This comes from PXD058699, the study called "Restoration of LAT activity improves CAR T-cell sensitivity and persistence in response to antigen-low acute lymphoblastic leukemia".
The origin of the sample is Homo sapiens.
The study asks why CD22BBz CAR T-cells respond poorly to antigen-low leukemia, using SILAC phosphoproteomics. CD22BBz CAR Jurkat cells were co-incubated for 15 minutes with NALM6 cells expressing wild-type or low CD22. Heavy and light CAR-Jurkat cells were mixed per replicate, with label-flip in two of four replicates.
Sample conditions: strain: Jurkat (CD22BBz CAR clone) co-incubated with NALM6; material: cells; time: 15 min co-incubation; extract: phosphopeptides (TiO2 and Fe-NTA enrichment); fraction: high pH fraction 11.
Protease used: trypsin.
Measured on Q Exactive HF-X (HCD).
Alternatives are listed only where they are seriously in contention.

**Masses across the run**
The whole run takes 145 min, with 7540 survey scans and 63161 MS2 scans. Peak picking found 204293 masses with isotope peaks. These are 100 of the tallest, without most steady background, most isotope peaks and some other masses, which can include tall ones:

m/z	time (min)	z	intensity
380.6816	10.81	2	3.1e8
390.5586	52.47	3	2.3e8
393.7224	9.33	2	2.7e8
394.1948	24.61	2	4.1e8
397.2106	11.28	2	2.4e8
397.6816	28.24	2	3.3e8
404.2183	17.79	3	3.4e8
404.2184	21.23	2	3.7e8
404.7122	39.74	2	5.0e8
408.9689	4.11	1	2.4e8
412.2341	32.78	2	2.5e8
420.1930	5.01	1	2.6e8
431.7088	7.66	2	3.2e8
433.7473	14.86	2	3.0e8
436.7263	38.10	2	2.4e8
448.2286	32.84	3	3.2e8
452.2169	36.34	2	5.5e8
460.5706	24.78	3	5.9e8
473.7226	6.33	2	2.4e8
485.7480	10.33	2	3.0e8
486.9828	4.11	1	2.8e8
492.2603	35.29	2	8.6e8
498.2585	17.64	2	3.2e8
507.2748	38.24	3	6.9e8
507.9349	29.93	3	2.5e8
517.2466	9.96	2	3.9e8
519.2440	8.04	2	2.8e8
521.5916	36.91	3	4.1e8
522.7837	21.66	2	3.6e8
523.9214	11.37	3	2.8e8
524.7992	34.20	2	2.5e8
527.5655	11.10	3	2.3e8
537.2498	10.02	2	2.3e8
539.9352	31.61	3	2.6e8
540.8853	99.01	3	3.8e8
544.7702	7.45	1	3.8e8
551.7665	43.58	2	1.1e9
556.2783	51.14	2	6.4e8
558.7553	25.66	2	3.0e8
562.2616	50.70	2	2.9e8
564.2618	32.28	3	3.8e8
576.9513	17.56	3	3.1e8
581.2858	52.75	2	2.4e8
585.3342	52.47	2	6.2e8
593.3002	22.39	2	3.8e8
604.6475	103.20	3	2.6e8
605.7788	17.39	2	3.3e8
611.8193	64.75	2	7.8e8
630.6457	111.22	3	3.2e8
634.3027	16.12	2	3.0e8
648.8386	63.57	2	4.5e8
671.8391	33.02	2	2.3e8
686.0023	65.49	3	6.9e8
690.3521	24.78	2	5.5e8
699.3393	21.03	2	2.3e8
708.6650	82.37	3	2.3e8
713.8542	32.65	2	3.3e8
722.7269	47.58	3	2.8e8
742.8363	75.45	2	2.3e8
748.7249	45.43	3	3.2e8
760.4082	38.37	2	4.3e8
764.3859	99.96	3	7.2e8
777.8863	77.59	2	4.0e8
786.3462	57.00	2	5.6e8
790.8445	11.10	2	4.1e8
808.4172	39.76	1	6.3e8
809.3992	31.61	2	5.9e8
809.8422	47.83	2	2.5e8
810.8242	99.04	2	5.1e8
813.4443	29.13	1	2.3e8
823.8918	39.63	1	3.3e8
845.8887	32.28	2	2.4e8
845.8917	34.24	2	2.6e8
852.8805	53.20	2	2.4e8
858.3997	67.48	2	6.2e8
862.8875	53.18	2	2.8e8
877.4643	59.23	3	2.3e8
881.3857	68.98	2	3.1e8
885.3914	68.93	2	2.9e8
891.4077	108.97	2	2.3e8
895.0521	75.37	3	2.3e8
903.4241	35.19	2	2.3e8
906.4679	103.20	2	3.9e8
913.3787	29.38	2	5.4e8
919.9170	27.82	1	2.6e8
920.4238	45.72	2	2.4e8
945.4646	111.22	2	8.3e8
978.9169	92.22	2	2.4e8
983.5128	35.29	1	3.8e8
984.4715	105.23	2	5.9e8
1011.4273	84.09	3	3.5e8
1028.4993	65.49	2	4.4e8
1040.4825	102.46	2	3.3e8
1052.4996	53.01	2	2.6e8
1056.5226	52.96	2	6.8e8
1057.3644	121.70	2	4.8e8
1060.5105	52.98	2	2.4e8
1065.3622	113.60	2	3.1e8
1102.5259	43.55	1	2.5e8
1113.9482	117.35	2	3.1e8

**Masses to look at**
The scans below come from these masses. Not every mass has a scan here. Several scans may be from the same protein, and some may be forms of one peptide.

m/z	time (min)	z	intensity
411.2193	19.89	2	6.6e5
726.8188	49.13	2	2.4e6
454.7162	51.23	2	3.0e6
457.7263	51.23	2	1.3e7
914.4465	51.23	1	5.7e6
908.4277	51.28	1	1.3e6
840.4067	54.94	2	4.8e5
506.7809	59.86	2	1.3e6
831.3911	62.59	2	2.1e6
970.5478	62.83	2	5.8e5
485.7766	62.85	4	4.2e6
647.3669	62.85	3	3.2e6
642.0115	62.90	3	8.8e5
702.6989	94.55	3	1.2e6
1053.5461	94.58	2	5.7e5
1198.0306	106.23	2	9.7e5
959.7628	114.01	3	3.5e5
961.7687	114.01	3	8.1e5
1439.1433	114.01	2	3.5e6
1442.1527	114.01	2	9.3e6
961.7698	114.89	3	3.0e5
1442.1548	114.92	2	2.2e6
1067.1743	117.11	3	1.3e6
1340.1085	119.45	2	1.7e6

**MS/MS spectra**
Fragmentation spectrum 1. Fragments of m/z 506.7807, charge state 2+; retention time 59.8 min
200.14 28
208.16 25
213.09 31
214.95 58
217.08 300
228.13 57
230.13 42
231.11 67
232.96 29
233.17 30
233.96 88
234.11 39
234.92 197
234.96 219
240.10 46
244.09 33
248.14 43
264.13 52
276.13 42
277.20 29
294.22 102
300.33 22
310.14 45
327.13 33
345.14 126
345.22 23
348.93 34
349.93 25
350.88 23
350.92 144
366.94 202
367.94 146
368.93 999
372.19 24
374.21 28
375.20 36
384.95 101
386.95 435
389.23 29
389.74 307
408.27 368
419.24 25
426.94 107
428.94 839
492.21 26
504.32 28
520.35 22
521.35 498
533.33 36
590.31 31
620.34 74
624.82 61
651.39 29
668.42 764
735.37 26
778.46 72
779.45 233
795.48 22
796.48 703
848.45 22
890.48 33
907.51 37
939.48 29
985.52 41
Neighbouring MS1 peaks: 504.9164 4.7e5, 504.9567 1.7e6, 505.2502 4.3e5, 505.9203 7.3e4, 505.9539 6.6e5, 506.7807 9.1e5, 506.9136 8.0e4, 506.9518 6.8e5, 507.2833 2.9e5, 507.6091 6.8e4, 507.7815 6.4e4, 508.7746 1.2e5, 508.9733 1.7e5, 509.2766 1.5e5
Fragment annotation: {"294.22": "y2", "408.27": "y3", "521.35": "y4", "668.42": "y5", "796.48": "y6", "217.08": "b2", "345.14": "b3", "492.21": "b4", "277.20": "y2-NH3", "504.32": "y4-NH3", "651.39": "y5-NH3", "779.45": "y6-NH3", "907.51": "y7-H2O", "327.13": "b3-H2O", "375.20": "internal FIN"}
Top candidate: SEQFINLR[Label:13C(6)]
P(correct): 99%
Protein: Calpain-1 catalytic subunit (CAPN1, P07384)

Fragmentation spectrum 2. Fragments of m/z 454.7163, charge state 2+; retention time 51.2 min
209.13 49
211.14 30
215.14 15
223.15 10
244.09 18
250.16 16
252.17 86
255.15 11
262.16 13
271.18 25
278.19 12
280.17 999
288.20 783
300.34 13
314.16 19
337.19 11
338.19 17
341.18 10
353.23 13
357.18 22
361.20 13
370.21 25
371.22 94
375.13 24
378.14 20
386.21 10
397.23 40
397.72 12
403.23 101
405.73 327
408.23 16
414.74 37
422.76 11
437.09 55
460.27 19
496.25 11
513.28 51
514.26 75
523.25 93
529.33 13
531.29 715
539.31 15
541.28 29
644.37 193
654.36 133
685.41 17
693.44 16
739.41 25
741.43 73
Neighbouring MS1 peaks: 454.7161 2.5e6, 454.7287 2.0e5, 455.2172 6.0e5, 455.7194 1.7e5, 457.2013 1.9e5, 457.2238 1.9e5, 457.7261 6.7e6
Fragment annotation: {"288.20": "y2", "403.23": "y3", "531.29": "y4", "644.37": "y5", "741.43": "y6", "371.22": "y6^2+", "378.14": "b3", "271.18": "y2-NH3", "386.21": "y3-NH3", "513.28": "y4-H2O", "514.26": "y4-NH3", "280.17": "b3-H3PO4", "408.23": "b4-H3PO4", "523.25": "b5-H3PO4", "211.14": "internal PL", "244.09": "internal QD", "357.18": "internal LQD"}
Top candidate: S[Phospho]PLQDLR
P(correct): 99%
Protein: Outer kinetochore KNL1 complex subunit KNL1 (KNL1, Q8NG31)

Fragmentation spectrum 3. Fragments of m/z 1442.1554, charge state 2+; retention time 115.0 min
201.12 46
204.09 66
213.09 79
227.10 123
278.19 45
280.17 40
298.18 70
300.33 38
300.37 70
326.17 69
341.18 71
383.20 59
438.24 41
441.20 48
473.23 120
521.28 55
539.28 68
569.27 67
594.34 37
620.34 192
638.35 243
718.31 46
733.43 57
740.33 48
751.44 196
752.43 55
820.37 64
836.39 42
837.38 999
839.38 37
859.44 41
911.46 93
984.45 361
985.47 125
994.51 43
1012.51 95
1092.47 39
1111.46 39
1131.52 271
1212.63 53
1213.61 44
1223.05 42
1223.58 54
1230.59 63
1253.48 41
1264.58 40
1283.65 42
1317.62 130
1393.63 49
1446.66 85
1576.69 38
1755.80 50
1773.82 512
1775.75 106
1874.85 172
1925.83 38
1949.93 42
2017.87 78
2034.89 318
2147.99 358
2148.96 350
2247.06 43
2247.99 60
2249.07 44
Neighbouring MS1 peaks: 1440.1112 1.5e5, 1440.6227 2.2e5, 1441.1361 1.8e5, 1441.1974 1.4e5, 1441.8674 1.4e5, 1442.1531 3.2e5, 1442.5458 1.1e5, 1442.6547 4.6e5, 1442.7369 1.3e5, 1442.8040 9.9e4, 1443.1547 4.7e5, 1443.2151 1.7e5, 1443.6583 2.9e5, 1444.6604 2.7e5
Fragment annotation: {"383.20": "y3", "569.27": "y5", "740.33": "y7", "837.38": "y8", "984.45": "y9", "1131.52": "y10", "1230.59": "y11", "1317.62": "y12", "1446.66": "y13", "1773.82": "y16", "1874.85": "y17", "2034.89": "y18", "2147.99": "y19", "2247.06": "y20", "1223.05": "y22^2+", "201.12": "b2", "820.37": "y8-NH3", "1755.80": "y16-H2O", "2017.87": "y18-NH3", "1264.58": "y23-H3PO4^2+", "341.18": "b4-H3PO4", "438.24": "b5-H3PO4", "539.28": "b6-H3PO4", "638.35": "b7-H3PO4", "718.31": "b7-H2O", "751.44": "b8-H3PO4", "911.46": "b9-H3PO4", "1012.51": "b10-H3PO4", "1092.47": "b10-H2O", "280.17": "internal PTV-H2O", "298.18": "internal PTV"}
Top candidate: SLGT[Phospho]PTVIC[Carbamidomethyl]TPTEESVFFPGNGESDR[Label:13C(6)]
P(correct): 90%
Protein: Outer kinetochore KNL1 complex subunit KNL1 (KNL1, Q8NG31)

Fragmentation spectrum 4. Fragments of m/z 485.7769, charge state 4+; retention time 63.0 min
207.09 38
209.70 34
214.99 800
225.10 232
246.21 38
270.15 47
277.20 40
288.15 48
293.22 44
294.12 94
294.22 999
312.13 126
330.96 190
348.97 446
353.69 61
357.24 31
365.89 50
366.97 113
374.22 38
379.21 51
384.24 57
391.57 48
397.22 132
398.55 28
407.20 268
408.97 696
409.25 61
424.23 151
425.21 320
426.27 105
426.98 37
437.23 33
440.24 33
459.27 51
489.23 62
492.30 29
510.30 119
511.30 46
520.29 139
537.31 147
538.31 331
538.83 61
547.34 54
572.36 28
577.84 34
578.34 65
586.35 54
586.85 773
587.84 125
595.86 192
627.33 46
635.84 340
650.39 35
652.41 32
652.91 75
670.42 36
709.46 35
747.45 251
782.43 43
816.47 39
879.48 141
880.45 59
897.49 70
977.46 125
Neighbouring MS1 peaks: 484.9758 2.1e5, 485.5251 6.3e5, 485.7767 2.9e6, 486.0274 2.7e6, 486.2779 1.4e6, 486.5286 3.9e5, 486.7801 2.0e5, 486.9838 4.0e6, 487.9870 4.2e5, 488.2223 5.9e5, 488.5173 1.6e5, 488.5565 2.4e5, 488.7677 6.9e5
Fragment annotation: {"294.22": "y2", "409.25": "y3", "537.31": "y4", "650.39": "y5", "747.45": "y6", "374.22": "y6^2+", "635.84": "y10^2+", "424.23": "y10^3+", "225.10": "b2", "312.13": "b3", "425.21": "b4", "670.42": "b6", "384.24": "b7^2+", "398.55": "b10^3+", "277.20": "y2-NH3", "816.47": "y7-H3PO4", "586.85": "y10-H3PO4^2+", "627.33": "y10-NH3^2+", "652.91": "y11-H3PO4^2+", "709.46": "y12-H3PO4^2+", "207.09": "b2-H2O", "294.12": "b3-H2O", "407.20": "b4-H2O", "520.29": "b5-H2O", "652.41": "b6-H2O", "397.22": "a4", "246.21": "internal LK[Label:2H(4)]", "270.15": "internal SSI-H2O", "288.15": "internal SSI", "357.24": "internal PPR[Label:13C(6)]"}
Top candidate: HSSILK[Label:2H(4)]PPR[Label:13C(6)]S[Phospho]PLQDLR[Label:13C(6)]
P(correct): 99%
Protein: Outer kinetochore KNL1 complex subunit KNL1 (KNL1, Q8NG31)

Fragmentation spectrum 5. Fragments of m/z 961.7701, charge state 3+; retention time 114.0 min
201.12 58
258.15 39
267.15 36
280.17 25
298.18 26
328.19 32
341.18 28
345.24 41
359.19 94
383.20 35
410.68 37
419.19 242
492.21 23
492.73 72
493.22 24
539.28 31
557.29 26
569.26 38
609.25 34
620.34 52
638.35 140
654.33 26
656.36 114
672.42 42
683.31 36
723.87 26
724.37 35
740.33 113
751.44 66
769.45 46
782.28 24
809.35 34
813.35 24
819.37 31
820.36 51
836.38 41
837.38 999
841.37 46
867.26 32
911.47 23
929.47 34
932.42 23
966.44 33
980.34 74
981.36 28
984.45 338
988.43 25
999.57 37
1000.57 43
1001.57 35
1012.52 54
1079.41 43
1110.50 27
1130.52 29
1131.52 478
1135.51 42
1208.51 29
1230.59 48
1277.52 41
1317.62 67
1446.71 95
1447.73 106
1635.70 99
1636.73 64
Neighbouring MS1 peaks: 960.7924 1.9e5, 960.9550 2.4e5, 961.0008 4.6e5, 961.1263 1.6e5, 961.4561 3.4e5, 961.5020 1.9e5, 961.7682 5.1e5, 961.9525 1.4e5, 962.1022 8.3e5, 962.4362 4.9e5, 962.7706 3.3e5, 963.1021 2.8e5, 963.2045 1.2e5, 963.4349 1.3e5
Same neutral mass as scan 3, in a different charge state. A modification may sit on another residue here, which would move the fragments between the two sites. The peaks in common include that scan's y3, y5, y7, y8, y9, y10, y11 and y12.
Fragment annotation: {"383.20": "y3", "569.26": "y5", "683.31": "y6", "740.33": "y7", "837.38": "y8", "419.19": "y8^2+", "984.45": "y9", "492.73": "y9^2+", "1131.52": "y10", "1230.59": "y11", "1317.62": "y12", "201.12": "b2", "258.15": "b3", "359.19": "b4", "557.29": "b6", "656.36": "b7", "769.45": "b8", "929.47": "b9", "1110.50": "b10", "819.37": "y8-H2O", "820.36": "y8-NH3", "410.68": "y8-NH3^2+", "966.44": "y9-H2O", "341.18": "b4-H2O", "539.28": "b6-H2O", "638.35": "b7-H2O", "751.44": "b8-H2O", "911.47": "b9-H2O", "1012.52": "b10-H3PO4", "1635.70": "b15-H2O", "280.17": "internal PTV-H2O", "298.18": "internal PTV"}
Top candidate: SLGTPTVIC[Carbamidomethyl]T[Phospho]PTEESVFFPGNGESDR[Label:13C(6)]
P(correct): 90%
Other candidates: SLGTPTVIC[Carbamidomethyl]TPT[Phospho]EESVFFPGNGESDR[Label:13C(6)] (10%)
These differ only in where the modification sits.
Protein: Outer kinetochore KNL1 complex subunit KNL1 (KNL1, Q8NG31)

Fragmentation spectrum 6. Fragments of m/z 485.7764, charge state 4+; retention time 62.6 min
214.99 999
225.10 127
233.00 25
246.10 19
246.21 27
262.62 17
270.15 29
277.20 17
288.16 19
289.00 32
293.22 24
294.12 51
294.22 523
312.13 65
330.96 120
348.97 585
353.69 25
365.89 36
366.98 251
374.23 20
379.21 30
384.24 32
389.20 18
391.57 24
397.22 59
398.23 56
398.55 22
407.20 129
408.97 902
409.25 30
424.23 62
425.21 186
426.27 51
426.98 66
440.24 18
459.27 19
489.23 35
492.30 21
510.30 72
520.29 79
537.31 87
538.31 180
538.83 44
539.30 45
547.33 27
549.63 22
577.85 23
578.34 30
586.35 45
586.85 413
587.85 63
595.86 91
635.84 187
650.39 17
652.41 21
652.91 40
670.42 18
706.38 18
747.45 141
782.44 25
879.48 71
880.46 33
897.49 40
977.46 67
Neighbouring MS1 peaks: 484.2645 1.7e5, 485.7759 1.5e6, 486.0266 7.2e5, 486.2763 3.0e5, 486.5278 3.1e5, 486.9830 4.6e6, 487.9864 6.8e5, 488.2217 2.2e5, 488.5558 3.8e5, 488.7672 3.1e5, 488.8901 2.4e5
Same precursor as scan 4 and at about the same time. Shared peaks include scan 4's y2, y3, y4, y5, y6, y6^2+, y10^2+ and y10^3+.
Fragment annotation: {"294.22": "y2", "409.25": "y3", "537.31": "y4", "650.39": "y5", "747.45": "y6", "374.23": "y6^2+", "635.84": "y10^2+", "424.23": "y10^3+", "225.10": "b2", "312.13": "b3", "425.21": "b4", "670.42": "b6", "384.24": "b7^2+", "398.55": "b10^3+", "549.63": "b14^3+", "277.20": "y2-NH3", "586.85": "y10-H3PO4^2+", "652.91": "y11-H3PO4^2+", "294.12": "b3-H2O", "407.20": "b4-H2O", "520.29": "b5-H2O", "652.41": "b6-H2O", "397.22": "a4", "270.15": "internal SSI-H2O", "288.16": "internal SSI"}
Top candidate: HSSILK[Label:2H(4)]PPR[Label:13C(6)]S[Phospho]PLQDLR[Label:13C(6)]
P(correct): 99%
Protein: Outer kinetochore KNL1 complex subunit KNL1 (KNL1, Q8NG31)

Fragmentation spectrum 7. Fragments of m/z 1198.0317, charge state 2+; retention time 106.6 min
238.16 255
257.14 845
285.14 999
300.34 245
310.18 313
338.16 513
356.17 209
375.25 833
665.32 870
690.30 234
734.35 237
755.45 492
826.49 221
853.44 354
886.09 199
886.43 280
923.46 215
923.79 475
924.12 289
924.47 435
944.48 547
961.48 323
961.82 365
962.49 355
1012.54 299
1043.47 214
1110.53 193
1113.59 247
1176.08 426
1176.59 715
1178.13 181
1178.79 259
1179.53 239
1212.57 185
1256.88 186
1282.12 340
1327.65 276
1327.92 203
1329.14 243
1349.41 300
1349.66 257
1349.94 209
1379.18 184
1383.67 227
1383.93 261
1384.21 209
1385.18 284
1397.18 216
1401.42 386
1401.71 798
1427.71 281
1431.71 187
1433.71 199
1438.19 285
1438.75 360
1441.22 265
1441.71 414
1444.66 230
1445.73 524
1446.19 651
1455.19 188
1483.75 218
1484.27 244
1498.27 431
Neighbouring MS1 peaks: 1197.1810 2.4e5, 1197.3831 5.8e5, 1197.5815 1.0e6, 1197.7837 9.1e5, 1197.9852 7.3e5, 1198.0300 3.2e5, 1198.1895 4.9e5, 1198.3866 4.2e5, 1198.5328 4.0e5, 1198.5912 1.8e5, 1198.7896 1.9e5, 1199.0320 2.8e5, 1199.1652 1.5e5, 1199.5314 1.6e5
Fragment annotation: {"375.25": "y3", "853.44": "y7", "924.47": "y8", "1110.53": "y10", "755.45": "y7-H3PO4", "826.49": "y8-H3PO4", "1012.54": "y10-H3PO4", "1113.59": "y11-H3PO4"}
Top candidate: TDVSNFDEEFTGEAPTLS[Phospho]PPR[Label:13C(6)]
P(correct): 85%
Other candidates: anything else (15%)
Protein: Serine/threonine-protein kinase N1 (PKN1, Q16512)

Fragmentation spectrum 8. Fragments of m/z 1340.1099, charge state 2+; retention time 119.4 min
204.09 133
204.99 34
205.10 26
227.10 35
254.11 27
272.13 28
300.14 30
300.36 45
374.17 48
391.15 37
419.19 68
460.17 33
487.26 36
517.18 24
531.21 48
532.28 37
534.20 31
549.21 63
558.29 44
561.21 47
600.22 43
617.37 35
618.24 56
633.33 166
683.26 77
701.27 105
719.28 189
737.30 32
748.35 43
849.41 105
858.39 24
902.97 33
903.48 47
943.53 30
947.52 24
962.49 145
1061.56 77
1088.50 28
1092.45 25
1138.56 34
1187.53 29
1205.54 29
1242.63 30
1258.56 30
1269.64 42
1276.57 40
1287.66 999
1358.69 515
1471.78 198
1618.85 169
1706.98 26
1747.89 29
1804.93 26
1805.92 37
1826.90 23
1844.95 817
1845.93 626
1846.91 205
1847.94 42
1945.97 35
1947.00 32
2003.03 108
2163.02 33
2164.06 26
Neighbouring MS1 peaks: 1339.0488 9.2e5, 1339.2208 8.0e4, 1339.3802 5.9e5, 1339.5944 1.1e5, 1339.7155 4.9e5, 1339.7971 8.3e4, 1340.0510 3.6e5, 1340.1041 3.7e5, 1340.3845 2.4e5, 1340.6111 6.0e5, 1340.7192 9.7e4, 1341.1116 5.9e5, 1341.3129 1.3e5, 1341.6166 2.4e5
Fragment annotation: {"532.28": "y4", "633.33": "y5", "748.35": "y6", "849.41": "y7", "962.49": "y8", "1061.56": "y9", "1287.66": "y11", "1358.69": "y12", "1471.78": "y13", "1618.85": "y14", "1747.89": "y15", "1844.95": "y16", "1945.97": "y17", "2003.03": "y18", "2163.02": "y19", "1269.64": "y11-H2O", "272.13": "b3-H3PO4", "419.19": "b4-H3PO4", "737.30": "b7-H3PO4", "227.10": "internal PE", "374.17": "internal PEF", "487.26": "internal PEFL", "558.29": "internal PEFLA"}
Top candidate: TS[Phospho]TFC[Carbamidomethyl]GTPEFLAPEVLTDTSYTR[Label:13C(6)]
P(correct): 35%
Other candidates: TST[Phospho]FC[Carbamidomethyl]GTPEFLAPEVLTDTSYTR[Label:13C(6)] (35%); T[Phospho]STFC[Carbamidomethyl]GTPEFLAPEVLTDTSYTR[Label:13C(6)] (25%)
These differ only in where the modification sits.
Protein: Serine/threonine-protein kinase N1 (PKN1, Q16512)

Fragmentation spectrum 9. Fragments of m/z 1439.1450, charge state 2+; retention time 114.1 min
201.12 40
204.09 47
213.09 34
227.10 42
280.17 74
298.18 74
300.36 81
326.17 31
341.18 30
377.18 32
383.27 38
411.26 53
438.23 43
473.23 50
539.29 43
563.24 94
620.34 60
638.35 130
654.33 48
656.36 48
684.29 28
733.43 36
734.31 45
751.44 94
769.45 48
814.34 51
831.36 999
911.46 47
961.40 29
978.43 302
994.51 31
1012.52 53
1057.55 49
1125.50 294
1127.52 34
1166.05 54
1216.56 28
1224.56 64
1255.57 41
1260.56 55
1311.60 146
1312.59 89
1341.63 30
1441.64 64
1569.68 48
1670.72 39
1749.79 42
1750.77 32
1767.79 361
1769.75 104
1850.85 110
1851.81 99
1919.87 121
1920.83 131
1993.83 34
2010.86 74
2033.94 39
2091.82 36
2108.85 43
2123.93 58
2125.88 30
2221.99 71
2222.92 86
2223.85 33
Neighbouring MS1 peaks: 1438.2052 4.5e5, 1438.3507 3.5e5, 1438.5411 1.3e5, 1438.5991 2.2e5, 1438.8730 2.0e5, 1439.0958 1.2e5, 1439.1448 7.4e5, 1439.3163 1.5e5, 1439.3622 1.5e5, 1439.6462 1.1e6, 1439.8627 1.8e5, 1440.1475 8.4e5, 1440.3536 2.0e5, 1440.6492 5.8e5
Compared with scan 5, the neutral mass is about 6.01 Da lighter. The peaks in common include that scan's b2, b7 and b8. Moved by the same mass: that scan's y3 to 377.18, y5 to 563.24, y7 to 734.31, y8 to 831.36, y9 to 978.43.
Fragment annotation: {"377.18": "y3", "563.24": "y5", "734.31": "y7", "831.36": "y8", "978.43": "y9", "1125.50": "y10", "1224.56": "y11", "1311.60": "y12", "1569.68": "y14", "1670.72": "y15", "1767.79": "y16", "2108.85": "y18", "201.12": "b2", "656.36": "b7", "769.45": "b8", "814.34": "y8-NH3", "961.40": "y9-NH3", "1749.79": "y16-H2O", "1750.77": "y16-NH3", "1850.85": "y17-H3PO4", "2010.86": "y18-H3PO4", "2091.82": "y18-NH3", "2123.93": "y19-H3PO4", "341.18": "b4-H2O", "438.23": "b5-H2O", "539.29": "b6-H2O", "638.35": "b7-H2O", "751.44": "b8-H2O", "911.46": "b9-H2O", "1012.52": "b10-H3PO4", "280.17": "internal PTV-H2O", "298.18": "internal PTV", "411.26": "internal PTVI"}
Top candidate: SLGTPTVIC[Carbamidomethyl]T[Phospho]PTEESVFFPGNGESDR
P(correct): 99%
Protein: Outer kinetochore KNL1 complex subunit KNL1 (KNL1, Q8NG31)

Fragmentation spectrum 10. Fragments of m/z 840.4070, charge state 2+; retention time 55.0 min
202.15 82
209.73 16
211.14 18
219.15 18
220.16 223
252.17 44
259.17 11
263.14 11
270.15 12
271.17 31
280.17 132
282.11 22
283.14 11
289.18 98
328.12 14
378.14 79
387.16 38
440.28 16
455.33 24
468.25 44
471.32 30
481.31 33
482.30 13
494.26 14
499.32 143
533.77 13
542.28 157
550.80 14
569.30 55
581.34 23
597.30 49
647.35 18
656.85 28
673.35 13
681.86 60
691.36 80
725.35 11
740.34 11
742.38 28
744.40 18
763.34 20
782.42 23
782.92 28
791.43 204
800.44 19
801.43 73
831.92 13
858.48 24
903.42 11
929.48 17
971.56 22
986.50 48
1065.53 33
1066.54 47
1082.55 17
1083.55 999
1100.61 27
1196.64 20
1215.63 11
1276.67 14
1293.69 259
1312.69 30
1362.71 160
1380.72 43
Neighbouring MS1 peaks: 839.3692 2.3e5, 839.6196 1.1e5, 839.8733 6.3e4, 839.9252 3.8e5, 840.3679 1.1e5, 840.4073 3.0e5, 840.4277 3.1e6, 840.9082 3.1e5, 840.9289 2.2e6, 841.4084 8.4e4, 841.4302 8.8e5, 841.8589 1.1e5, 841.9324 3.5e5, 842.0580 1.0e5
Fragment annotation: {"494.26": "y4", "858.48": "y7", "971.56": "y8", "1100.61": "y9", "550.80": "y9^2+", "1215.63": "y10", "1312.69": "y11", "656.85": "y11^2+", "740.34": "y12^2+", "691.36": "y12-H3PO4^2+", "270.15": "b3-H3PO4", "791.43": "parent-H3PO4^2+"}
Top candidate: TVS[Phospho]PDEITTR[Label:13C(6)]PMDK[Label:2H(4)]
P(correct): 70%
Other candidates: anything else (30%)
Protein: Outer kinetochore KNL1 complex subunit KNL1 (KNL1, Q8NG31), if the peptide is right

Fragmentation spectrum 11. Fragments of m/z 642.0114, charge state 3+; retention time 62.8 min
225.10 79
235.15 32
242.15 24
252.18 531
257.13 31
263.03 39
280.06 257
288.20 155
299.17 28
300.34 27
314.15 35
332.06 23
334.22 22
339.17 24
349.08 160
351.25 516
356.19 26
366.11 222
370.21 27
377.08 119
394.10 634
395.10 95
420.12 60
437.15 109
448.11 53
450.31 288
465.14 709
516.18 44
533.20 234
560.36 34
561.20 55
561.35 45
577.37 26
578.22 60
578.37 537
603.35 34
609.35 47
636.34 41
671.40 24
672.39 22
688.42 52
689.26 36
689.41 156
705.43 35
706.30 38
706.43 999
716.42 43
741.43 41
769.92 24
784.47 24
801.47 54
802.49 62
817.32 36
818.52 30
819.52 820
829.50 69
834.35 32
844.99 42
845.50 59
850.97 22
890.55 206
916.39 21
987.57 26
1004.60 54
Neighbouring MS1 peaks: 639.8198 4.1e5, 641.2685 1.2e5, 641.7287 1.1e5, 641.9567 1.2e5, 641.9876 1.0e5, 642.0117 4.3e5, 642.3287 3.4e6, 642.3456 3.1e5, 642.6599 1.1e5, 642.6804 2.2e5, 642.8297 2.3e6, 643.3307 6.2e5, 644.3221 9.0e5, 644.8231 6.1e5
Fragment annotation: {"288.20": "y2", "741.43": "y6", "225.10": "b2", "801.47": "y14-H3PO4^2+", "844.99": "y15-H3PO4^2+", "769.92": "b14-H3PO4^2+", "609.35": "parent-H3PO4^3+", "636.34": "parent-NH3^3+"}
Top candidate: HSS[Phospho]ILKPPRSPLQDLR
P(correct): 65%
Other candidates: HSSILKPPRS[Phospho]PLQDLR (20%)
These differ only in where the modification sits.
Protein: Outer kinetochore KNL1 complex subunit KNL1 (KNL1, Q8NG31)

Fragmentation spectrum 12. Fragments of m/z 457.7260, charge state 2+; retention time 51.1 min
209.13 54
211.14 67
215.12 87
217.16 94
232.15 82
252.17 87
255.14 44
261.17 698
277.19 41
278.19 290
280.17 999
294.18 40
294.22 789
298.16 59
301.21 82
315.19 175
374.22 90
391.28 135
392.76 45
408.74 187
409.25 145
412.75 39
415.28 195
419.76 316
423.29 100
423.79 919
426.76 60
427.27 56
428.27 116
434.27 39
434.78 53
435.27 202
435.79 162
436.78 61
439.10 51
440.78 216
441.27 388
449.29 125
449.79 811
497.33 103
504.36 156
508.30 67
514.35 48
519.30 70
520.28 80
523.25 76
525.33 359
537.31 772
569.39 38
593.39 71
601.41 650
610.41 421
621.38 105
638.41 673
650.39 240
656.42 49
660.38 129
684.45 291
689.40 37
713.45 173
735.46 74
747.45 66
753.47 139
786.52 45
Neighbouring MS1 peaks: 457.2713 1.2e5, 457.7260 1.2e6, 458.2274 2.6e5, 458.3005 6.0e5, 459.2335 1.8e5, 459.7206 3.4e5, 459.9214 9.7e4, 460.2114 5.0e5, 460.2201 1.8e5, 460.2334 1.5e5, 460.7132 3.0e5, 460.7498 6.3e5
Relative to scan 2, this peptide measures about 6.02 Da heavier. Moved by the same mass: that scan's y2 to 294.22, y3 to 409.25, y4 to 537.31, y5 to 650.39, y6 to 747.45.
Fragment annotation: {"294.22": "y2", "409.25": "y3", "537.31": "y4", "650.39": "y5", "747.45": "y6", "374.22": "y6^2+", "277.19": "y2-NH3", "519.30": "y4-H2O", "520.28": "y4-NH3", "280.17": "b3-H3PO4", "523.25": "b5-H3PO4", "408.74": "parent-H3PO4^2+"}
Top candidate: S[Phospho]PLQDLR[Label:13C(6)]
P(correct): 99%
Protein: Outer kinetochore KNL1 complex subunit KNL1 (KNL1, Q8NG31)

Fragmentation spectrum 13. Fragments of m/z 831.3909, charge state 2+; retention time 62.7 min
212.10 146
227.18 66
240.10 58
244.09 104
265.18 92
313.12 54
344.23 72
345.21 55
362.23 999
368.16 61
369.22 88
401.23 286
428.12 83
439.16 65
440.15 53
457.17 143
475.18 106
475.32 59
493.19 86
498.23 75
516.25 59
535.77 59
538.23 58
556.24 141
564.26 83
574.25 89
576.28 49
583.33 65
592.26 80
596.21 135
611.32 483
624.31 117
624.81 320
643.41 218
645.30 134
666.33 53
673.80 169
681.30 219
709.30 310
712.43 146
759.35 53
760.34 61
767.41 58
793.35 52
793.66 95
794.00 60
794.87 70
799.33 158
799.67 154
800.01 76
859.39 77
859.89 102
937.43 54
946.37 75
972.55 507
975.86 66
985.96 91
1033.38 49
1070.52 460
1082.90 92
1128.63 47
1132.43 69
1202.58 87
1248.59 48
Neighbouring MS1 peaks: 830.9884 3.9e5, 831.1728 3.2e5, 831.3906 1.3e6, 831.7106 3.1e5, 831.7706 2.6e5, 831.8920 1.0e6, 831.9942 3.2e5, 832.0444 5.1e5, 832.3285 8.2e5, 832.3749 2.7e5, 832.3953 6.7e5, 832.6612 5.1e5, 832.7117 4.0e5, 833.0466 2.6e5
Fragment annotation: {"265.18": "y2", "362.23": "y3", "475.32": "y4", "643.41": "y6", "1070.52": "y9", "535.77": "y9^2+", "493.19": "b6", "592.26": "b7", "344.23": "y3-H2O", "345.21": "y3-NH3", "712.43": "y7-H3PO4", "972.55": "y9-H3PO4", "1128.63": "y11-H3PO4", "244.09": "b3-H2O", "475.18": "b6-H2O", "574.25": "b7-H2O", "1202.58": "b13-H3PO4", "564.26": "a7", "428.12": "internal PYS[Phospho]", "596.21": "internal PYS[Phospho]PA", "709.30": "internal PYS[Phospho]PAI"}
Top candidate: SSSSSGVPYS[Phospho]PAIPNK[Label:2H(4)]
P(correct): 99%
Protein: Exocyst complex component 7 (EXOC7, Q9UPT5)

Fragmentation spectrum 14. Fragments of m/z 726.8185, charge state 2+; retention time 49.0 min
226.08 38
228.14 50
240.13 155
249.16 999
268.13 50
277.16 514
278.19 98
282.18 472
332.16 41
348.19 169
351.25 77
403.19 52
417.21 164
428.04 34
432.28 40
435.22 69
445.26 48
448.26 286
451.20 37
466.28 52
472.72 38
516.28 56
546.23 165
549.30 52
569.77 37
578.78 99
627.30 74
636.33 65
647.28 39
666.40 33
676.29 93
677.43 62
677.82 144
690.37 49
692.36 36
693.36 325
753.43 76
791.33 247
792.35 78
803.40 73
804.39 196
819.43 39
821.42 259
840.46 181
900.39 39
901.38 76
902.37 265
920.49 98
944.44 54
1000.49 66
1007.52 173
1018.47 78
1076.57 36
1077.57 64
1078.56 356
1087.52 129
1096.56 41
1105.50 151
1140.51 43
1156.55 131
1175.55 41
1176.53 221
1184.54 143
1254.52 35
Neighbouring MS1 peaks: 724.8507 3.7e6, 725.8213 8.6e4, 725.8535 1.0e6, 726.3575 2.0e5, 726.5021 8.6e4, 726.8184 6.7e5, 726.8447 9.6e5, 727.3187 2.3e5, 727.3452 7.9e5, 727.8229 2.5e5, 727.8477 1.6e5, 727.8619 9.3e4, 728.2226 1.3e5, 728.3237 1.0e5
Fragment annotation: {"351.25": "y3", "466.28": "y4", "666.40": "y6", "753.43": "y7", "840.46": "y8", "1000.49": "y9", "1087.52": "y10", "1254.52": "y11", "676.29": "y12^2+", "1156.55": "y11-H3PO4", "578.78": "y11-H3PO4^2+", "627.30": "y12-H3PO4^2+", "268.13": "b3-H3PO4", "677.82": "parent-H3PO4^2+"}
Top candidate: TPS[Phospho]SC[Carbamidomethyl]SSSLDSIK[Label:2H(4)]
P(correct): 95%
Protein: Outer kinetochore KNL1 complex subunit KNL1 (KNL1, Q8NG31)

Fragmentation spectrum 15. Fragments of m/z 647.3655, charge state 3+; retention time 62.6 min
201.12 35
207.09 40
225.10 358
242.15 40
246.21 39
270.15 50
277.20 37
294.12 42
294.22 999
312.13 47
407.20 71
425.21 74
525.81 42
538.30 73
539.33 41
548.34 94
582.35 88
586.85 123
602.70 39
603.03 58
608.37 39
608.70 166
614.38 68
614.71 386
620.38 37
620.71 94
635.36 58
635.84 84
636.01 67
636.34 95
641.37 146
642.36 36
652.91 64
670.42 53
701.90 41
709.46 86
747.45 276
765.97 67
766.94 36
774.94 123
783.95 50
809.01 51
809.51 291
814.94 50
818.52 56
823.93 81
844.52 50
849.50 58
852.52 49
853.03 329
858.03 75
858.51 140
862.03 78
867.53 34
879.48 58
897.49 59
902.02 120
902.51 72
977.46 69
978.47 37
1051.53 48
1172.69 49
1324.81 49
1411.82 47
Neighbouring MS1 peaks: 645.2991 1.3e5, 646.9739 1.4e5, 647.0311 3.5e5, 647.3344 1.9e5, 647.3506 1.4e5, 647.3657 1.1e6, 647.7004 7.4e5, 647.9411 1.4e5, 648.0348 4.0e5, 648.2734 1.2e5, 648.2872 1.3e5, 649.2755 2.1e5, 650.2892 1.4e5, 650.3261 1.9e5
The same neutral mass as scan 6, at another charge and at about the same time. The peaks in common include that scan's b2, b3, b4, b6, y2, y6 and y10^2+.
Fragment annotation: {"294.22": "y2", "747.45": "y6", "635.84": "y10^2+", "701.90": "y11^2+", "858.51": "y14^2+", "902.02": "y15^2+", "225.10": "b2", "312.13": "b3", "425.21": "b4", "538.30": "b5", "670.42": "b6", "823.93": "b14^2+", "277.20": "y2-NH3", "1172.69": "y10-H3PO4", "586.85": "y10-H3PO4^2+", "652.91": "y11-H3PO4^2+", "709.46": "y12-H3PO4^2+", "809.51": "y14-H3PO4^2+", "849.50": "y14-H2O^2+", "853.03": "y15-H3PO4^2+", "207.09": "b2-H2O", "294.12": "b3-H2O", "407.20": "b4-H2O", "548.34": "b10-H3PO4^2+", "774.94": "b14-H3PO4^2+", "814.94": "b14-H2O^2+", "614.71": "parent-H3PO4^3+", "641.37": "parent-H2O^3+", "201.12": "internal SI", "242.15": "internal LQ", "246.21": "internal LK[Label:2H(4)]", "636.34": "y10^2+ M+1"}
Top candidate: HSSILK[Label:2H(4)]PPR[Label:13C(6)]S[Phospho]PLQDLR[Label:13C(6)]
P(correct): 99%
Protein: Outer kinetochore KNL1 complex subunit KNL1 (KNL1, Q8NG31)

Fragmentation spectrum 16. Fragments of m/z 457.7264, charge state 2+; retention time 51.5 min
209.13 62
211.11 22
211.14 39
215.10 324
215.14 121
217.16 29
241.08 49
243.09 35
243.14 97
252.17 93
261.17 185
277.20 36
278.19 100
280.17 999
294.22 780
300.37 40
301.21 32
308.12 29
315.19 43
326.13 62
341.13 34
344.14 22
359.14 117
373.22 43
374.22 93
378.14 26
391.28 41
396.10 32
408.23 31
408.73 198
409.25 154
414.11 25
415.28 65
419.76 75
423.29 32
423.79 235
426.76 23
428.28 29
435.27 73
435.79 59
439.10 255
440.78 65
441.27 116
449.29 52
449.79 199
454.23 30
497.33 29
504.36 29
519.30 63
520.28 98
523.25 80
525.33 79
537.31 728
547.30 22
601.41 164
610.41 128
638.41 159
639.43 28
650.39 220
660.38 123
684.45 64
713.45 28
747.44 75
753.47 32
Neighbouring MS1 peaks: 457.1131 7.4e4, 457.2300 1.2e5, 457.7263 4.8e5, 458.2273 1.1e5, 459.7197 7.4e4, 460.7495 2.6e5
The same precursor as scan 12 and at about the same time. Shared peaks include that scan's y2, y3, y4, y5, y6 and y6^2+.
Fragment annotation: {"294.22": "y2", "409.25": "y3", "537.31": "y4", "650.39": "y5", "747.44": "y6", "374.22": "y6^2+", "378.14": "b3", "277.20": "y2-NH3", "519.30": "y4-H2O", "520.28": "y4-NH3", "280.17": "b3-H3PO4", "523.25": "b5-H3PO4", "408.73": "parent-H3PO4^2+", "211.14": "internal PL", "454.23": "internal PLQD"}
Top candidate: S[Phospho]PLQDLR[Label:13C(6)]
P(correct): 99%
Protein: Outer kinetochore KNL1 complex subunit KNL1 (KNL1, Q8NG31)

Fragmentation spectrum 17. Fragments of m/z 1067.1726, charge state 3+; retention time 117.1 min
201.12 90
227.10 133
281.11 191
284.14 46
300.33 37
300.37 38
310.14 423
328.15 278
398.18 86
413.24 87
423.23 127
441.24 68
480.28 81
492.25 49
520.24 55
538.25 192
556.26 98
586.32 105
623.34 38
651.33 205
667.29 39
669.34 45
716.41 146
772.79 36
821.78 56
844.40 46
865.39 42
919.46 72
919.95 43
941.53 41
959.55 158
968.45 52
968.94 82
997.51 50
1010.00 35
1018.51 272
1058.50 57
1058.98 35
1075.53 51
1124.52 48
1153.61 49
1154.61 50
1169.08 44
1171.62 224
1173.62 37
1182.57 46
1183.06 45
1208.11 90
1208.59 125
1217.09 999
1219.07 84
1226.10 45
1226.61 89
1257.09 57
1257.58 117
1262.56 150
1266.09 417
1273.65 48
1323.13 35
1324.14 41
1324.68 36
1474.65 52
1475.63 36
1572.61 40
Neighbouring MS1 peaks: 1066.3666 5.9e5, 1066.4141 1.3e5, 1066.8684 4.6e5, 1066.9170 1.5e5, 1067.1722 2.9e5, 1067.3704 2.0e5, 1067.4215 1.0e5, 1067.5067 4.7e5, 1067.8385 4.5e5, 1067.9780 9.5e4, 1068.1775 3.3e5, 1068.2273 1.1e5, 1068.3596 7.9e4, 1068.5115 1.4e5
Fragment annotation: {"716.41": "y6", "959.55": "y8", "480.28": "y8^2+", "1171.62": "y10", "586.32": "y10^2+", "968.45": "y18^2+", "1124.52": "y21^2+", "1266.09": "y23^2+", "556.26": "b5", "669.34": "b6", "941.53": "y8-H2O", "1153.61": "y10-H2O", "1154.61": "y10-NH3", "919.46": "y18-H3PO4^2+", "1018.51": "y20-H3PO4^2+", "1058.50": "y20-H2O^2+", "1058.98": "y20-NH3^2+", "1075.53": "y21-H3PO4^2+", "1217.09": "y23-H3PO4^2+", "1257.09": "y23-H2O^2+", "1257.58": "y23-NH3^2+", "1273.65": "y24-H3PO4^2+", "538.25": "b5-H2O", "651.33": "b6-H2O", "201.12": "a2", "227.10": "internal PE", "284.14": "internal PW", "310.14": "internal PET-H2O", "328.15": "internal PET", "398.18": "internal PWN", "441.24": "internal LPET"}
Top candidate: DLPETIPWNPTPSMGGPGT[Phospho]PDSRPPFLSR
P(correct): 55%
Other candidates: DLPETIPWNPTPS[Phospho]MGGPGTPDSRPPFLSR (35%)
These differ only in where the modification sits.
Protein: Serine/threonine-protein kinase N1 (PKN1, Q16512)

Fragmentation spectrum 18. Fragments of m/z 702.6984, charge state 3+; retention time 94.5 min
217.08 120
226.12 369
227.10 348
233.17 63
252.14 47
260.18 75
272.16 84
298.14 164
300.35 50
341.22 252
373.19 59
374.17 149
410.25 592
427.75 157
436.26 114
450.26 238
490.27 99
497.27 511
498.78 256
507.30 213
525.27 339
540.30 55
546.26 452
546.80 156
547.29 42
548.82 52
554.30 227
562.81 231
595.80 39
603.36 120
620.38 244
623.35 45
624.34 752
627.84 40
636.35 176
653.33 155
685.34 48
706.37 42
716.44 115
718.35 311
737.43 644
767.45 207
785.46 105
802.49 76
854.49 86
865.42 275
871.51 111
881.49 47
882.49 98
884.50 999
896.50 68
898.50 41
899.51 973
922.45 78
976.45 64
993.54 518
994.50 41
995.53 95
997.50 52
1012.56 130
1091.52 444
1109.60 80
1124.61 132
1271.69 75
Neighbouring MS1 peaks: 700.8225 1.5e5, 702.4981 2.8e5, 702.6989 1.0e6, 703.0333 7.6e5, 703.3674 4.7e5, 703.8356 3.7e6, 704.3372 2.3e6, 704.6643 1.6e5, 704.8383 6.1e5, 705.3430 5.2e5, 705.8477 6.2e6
Fragment annotation: {"410.25": "y4", "525.27": "y5", "624.34": "y6", "737.43": "y7", "884.50": "y8", "1012.56": "y9", "1109.60": "y10", "260.18": "b2", "490.27": "b4", "603.36": "b5", "716.44": "b6", "997.50": "b8", "685.34": "b11^2+", "995.53": "y9-NH3", "546.80": "y10-NH3^2+", "785.46": "b7-H3PO4", "865.42": "b7-H2O", "899.51": "b8-H3PO4", "450.26": "b8-H3PO4^2+", "498.78": "b9-H3PO4^2+", "1124.61": "b10-H3PO4", "562.81": "b10-H3PO4^2+", "1271.69": "b11-H3PO4", "636.35": "b11-H3PO4^2+", "226.12": "internal PQ", "373.19": "internal PQF"}
Top candidate: R[Label:13C(6)]PTELLS[Phospho]NPQFIVDGATR[Label:13C(6)]
P(correct): 99%
Protein: Calpain-1 catalytic subunit (CAPN1, P07384)

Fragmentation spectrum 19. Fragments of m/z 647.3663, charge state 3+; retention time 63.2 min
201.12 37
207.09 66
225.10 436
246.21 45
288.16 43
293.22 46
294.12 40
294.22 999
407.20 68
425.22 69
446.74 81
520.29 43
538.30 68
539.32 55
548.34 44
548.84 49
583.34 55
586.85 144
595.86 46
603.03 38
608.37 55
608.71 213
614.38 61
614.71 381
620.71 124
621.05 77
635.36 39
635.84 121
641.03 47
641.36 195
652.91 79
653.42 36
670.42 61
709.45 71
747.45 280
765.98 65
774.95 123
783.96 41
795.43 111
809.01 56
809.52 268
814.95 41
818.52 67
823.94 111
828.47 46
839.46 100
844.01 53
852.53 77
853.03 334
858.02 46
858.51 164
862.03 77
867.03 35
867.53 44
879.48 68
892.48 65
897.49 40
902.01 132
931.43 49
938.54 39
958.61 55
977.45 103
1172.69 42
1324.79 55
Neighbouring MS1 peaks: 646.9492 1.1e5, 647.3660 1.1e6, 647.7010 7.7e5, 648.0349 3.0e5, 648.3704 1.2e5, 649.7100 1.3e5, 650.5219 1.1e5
Same neutral mass as scan 6, in a different charge state. Shared peaks include scan 6's b2, b4, b6, y2, y6 and y10^2+.
Fragment annotation: {"294.22": "y2", "747.45": "y6", "635.84": "y10^2+", "858.51": "y14^2+", "902.01": "y15^2+", "225.10": "b2", "425.22": "b4", "538.30": "b5", "670.42": "b6", "823.94": "b14^2+", "1172.69": "y10-H3PO4", "586.85": "y10-H3PO4^2+", "652.91": "y11-H3PO4^2+", "709.45": "y12-H3PO4^2+", "809.52": "y14-H3PO4^2+", "853.03": "y15-H3PO4^2+", "207.09": "b2-H2O", "294.12": "b3-H2O", "407.20": "b4-H2O", "520.29": "b5-H2O", "548.34": "b10-H3PO4^2+", "774.95": "b14-H3PO4^2+", "814.95": "b14-H2O^2+", "614.71": "parent-H3PO4^3+", "641.36": "parent-H2O^3+", "201.12": "internal SI", "246.21": "internal LK[Label:2H(4)]", "288.16": "internal SSI", "548.84": "b10-H3PO4^2+ M+1"}
Top candidate: HSSILK[Label:2H(4)]PPR[Label:13C(6)]S[Phospho]PLQDLR[Label:13C(6)]
P(correct): 99%
Protein: Outer kinetochore KNL1 complex subunit KNL1 (KNL1, Q8NG31)

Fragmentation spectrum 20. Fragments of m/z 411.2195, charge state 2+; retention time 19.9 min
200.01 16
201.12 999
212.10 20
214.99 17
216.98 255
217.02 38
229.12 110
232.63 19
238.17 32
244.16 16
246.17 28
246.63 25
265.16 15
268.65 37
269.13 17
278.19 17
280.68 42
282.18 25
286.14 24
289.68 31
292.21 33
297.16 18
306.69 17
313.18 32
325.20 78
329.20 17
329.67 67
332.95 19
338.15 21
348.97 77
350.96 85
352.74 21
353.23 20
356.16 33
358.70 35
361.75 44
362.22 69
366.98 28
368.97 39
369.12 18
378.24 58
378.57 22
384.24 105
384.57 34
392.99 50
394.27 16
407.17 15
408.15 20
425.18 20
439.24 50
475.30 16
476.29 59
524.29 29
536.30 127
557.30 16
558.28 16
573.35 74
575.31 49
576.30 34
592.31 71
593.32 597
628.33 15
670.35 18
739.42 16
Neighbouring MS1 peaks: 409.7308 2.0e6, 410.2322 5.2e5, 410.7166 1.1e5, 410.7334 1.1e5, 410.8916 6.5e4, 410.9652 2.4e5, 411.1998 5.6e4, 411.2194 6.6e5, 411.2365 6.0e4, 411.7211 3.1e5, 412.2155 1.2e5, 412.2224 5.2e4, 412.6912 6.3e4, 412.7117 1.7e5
Fragment annotation: {"238.17": "y2", "325.20": "y3", "439.24": "y4", "536.30": "y5", "268.65": "y5^2+", "593.32": "y6", "297.16": "y6^2+", "229.12": "b2", "286.14": "b3", "575.31": "y6-H2O", "201.12": "a2", "212.10": "internal PN", "269.13": "internal GPN", "356.16": "internal GPNS"}
Top candidate: DLGPNSSK[Label:2H(4)]
P(correct): 98%
Protein: Calpain-1 catalytic subunit (CAPN1, P07384)

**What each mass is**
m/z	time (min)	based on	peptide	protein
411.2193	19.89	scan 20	DLGPNSSK[Label:2H(4)]	CAPN1
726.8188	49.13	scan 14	TPS[Phospho]SC[Carbamidomethyl]SSSLDSIK[Label:2H(4)]	KNL1
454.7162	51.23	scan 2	S[Phospho]PLQDLR	KNL1
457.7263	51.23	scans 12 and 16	S[Phospho]PLQDLR[Label:13C(6)]	KNL1
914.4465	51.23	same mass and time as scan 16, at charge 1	S[Phospho]PLQDLR[Label:13C(6)]	KNL1
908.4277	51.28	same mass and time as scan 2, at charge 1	S[Phospho]PLQDLR	KNL1
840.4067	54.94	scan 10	TVS[Phospho]PDEITTR[Label:13C(6)]PMDK[Label:2H(4)] (uncertain)	KNL1, if the peptide is right
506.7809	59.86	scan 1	SEQFINLR[Label:13C(6)]	CAPN1
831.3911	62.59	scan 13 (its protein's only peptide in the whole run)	SSSSSGVPYS[Phospho]PAIPNK[Label:2H(4)]	EXOC7 (rests on one peptide)
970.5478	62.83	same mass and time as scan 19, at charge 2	HSSILK[Label:2H(4)]PPR[Label:13C(6)]S[Phospho]PLQDLR[Label:13C(6)]	KNL1
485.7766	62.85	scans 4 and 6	HSSILK[Label:2H(4)]PPR[Label:13C(6)]S[Phospho]PLQDLR[Label:13C(6)]	KNL1
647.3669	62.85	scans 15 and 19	HSSILK[Label:2H(4)]PPR[Label:13C(6)]S[Phospho]PLQDLR[Label:13C(6)]	KNL1
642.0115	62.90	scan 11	HSS[Phospho]ILKPPRSPLQDLR (site uncertain)	KNL1
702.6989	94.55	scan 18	R[Label:13C(6)]PTELLS[Phospho]NPQFIVDGATR[Label:13C(6)]	CAPN1
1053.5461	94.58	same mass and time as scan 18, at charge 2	R[Label:13C(6)]PTELLS[Phospho]NPQFIVDGATR[Label:13C(6)]	CAPN1
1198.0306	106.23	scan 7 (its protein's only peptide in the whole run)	TDVSNFDEEFTGEAPTLS[Phospho]PPR[Label:13C(6)]	PKN1 (rests on one peptide)
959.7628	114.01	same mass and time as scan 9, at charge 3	SLGTPTVIC[Carbamidomethyl]T[Phospho]PTEESVFFPGNGESDR	KNL1
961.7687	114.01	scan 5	SLGTPTVIC[Carbamidomethyl]T[Phospho]PTEESVFFPGNGESDR[Label:13C(6)] (site uncertain)	KNL1
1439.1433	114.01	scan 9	SLGTPTVIC[Carbamidomethyl]T[Phospho]PTEESVFFPGNGESDR	KNL1
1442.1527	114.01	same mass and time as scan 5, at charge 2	SLGTPTVIC[Carbamidomethyl]T[Phospho]PTEESVFFPGNGESDR[Label:13C(6)] (site uncertain)	KNL1
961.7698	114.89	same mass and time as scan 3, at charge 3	SLGT[Phospho]PTVIC[Carbamidomethyl]TPTEESVFFPGNGESDR[Label:13C(6)]	KNL1
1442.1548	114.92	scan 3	SLGT[Phospho]PTVIC[Carbamidomethyl]TPTEESVFFPGNGESDR[Label:13C(6)]	KNL1
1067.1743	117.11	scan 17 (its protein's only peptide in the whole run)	DLPETIPWNPTPSMGGPGT[Phospho]PDSRPPFLSR (site uncertain)	PKN1 (rests on one peptide)
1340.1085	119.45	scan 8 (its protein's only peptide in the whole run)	TS[Phospho]TFC[Carbamidomethyl]GTPEFLAPEVLTDTSYTR[Label:13C(6)] (site uncertain)	PKN1 (rests on one peptide)

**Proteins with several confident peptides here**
- Scans 1, 18 and 20: 3 peptides of Calpain-1 catalytic subunit (CAPN1, P07384). These scans cover residues 72-79, 87-104 and 474-481 of its 714 residues.
- Scans 2, 3, 4, 5, 6, 9, 11, 12, 14, 15, 16 and 19: 4 peptides of Outer kinetochore KNL1 complex subunit KNL1 (KNL1, Q8NG31). These scans cover residues 23-38, 1008-1033 and 1843-1855 of its 2342 residues. Scan 10 may belong here too.
- Scans 7, 8 and 17: 3 peptides of Serine/threonine-protein kinase N1 (PKN1, Q16512). These scans cover residues 335-363, 772-794 and 899-919 of its 942 residues.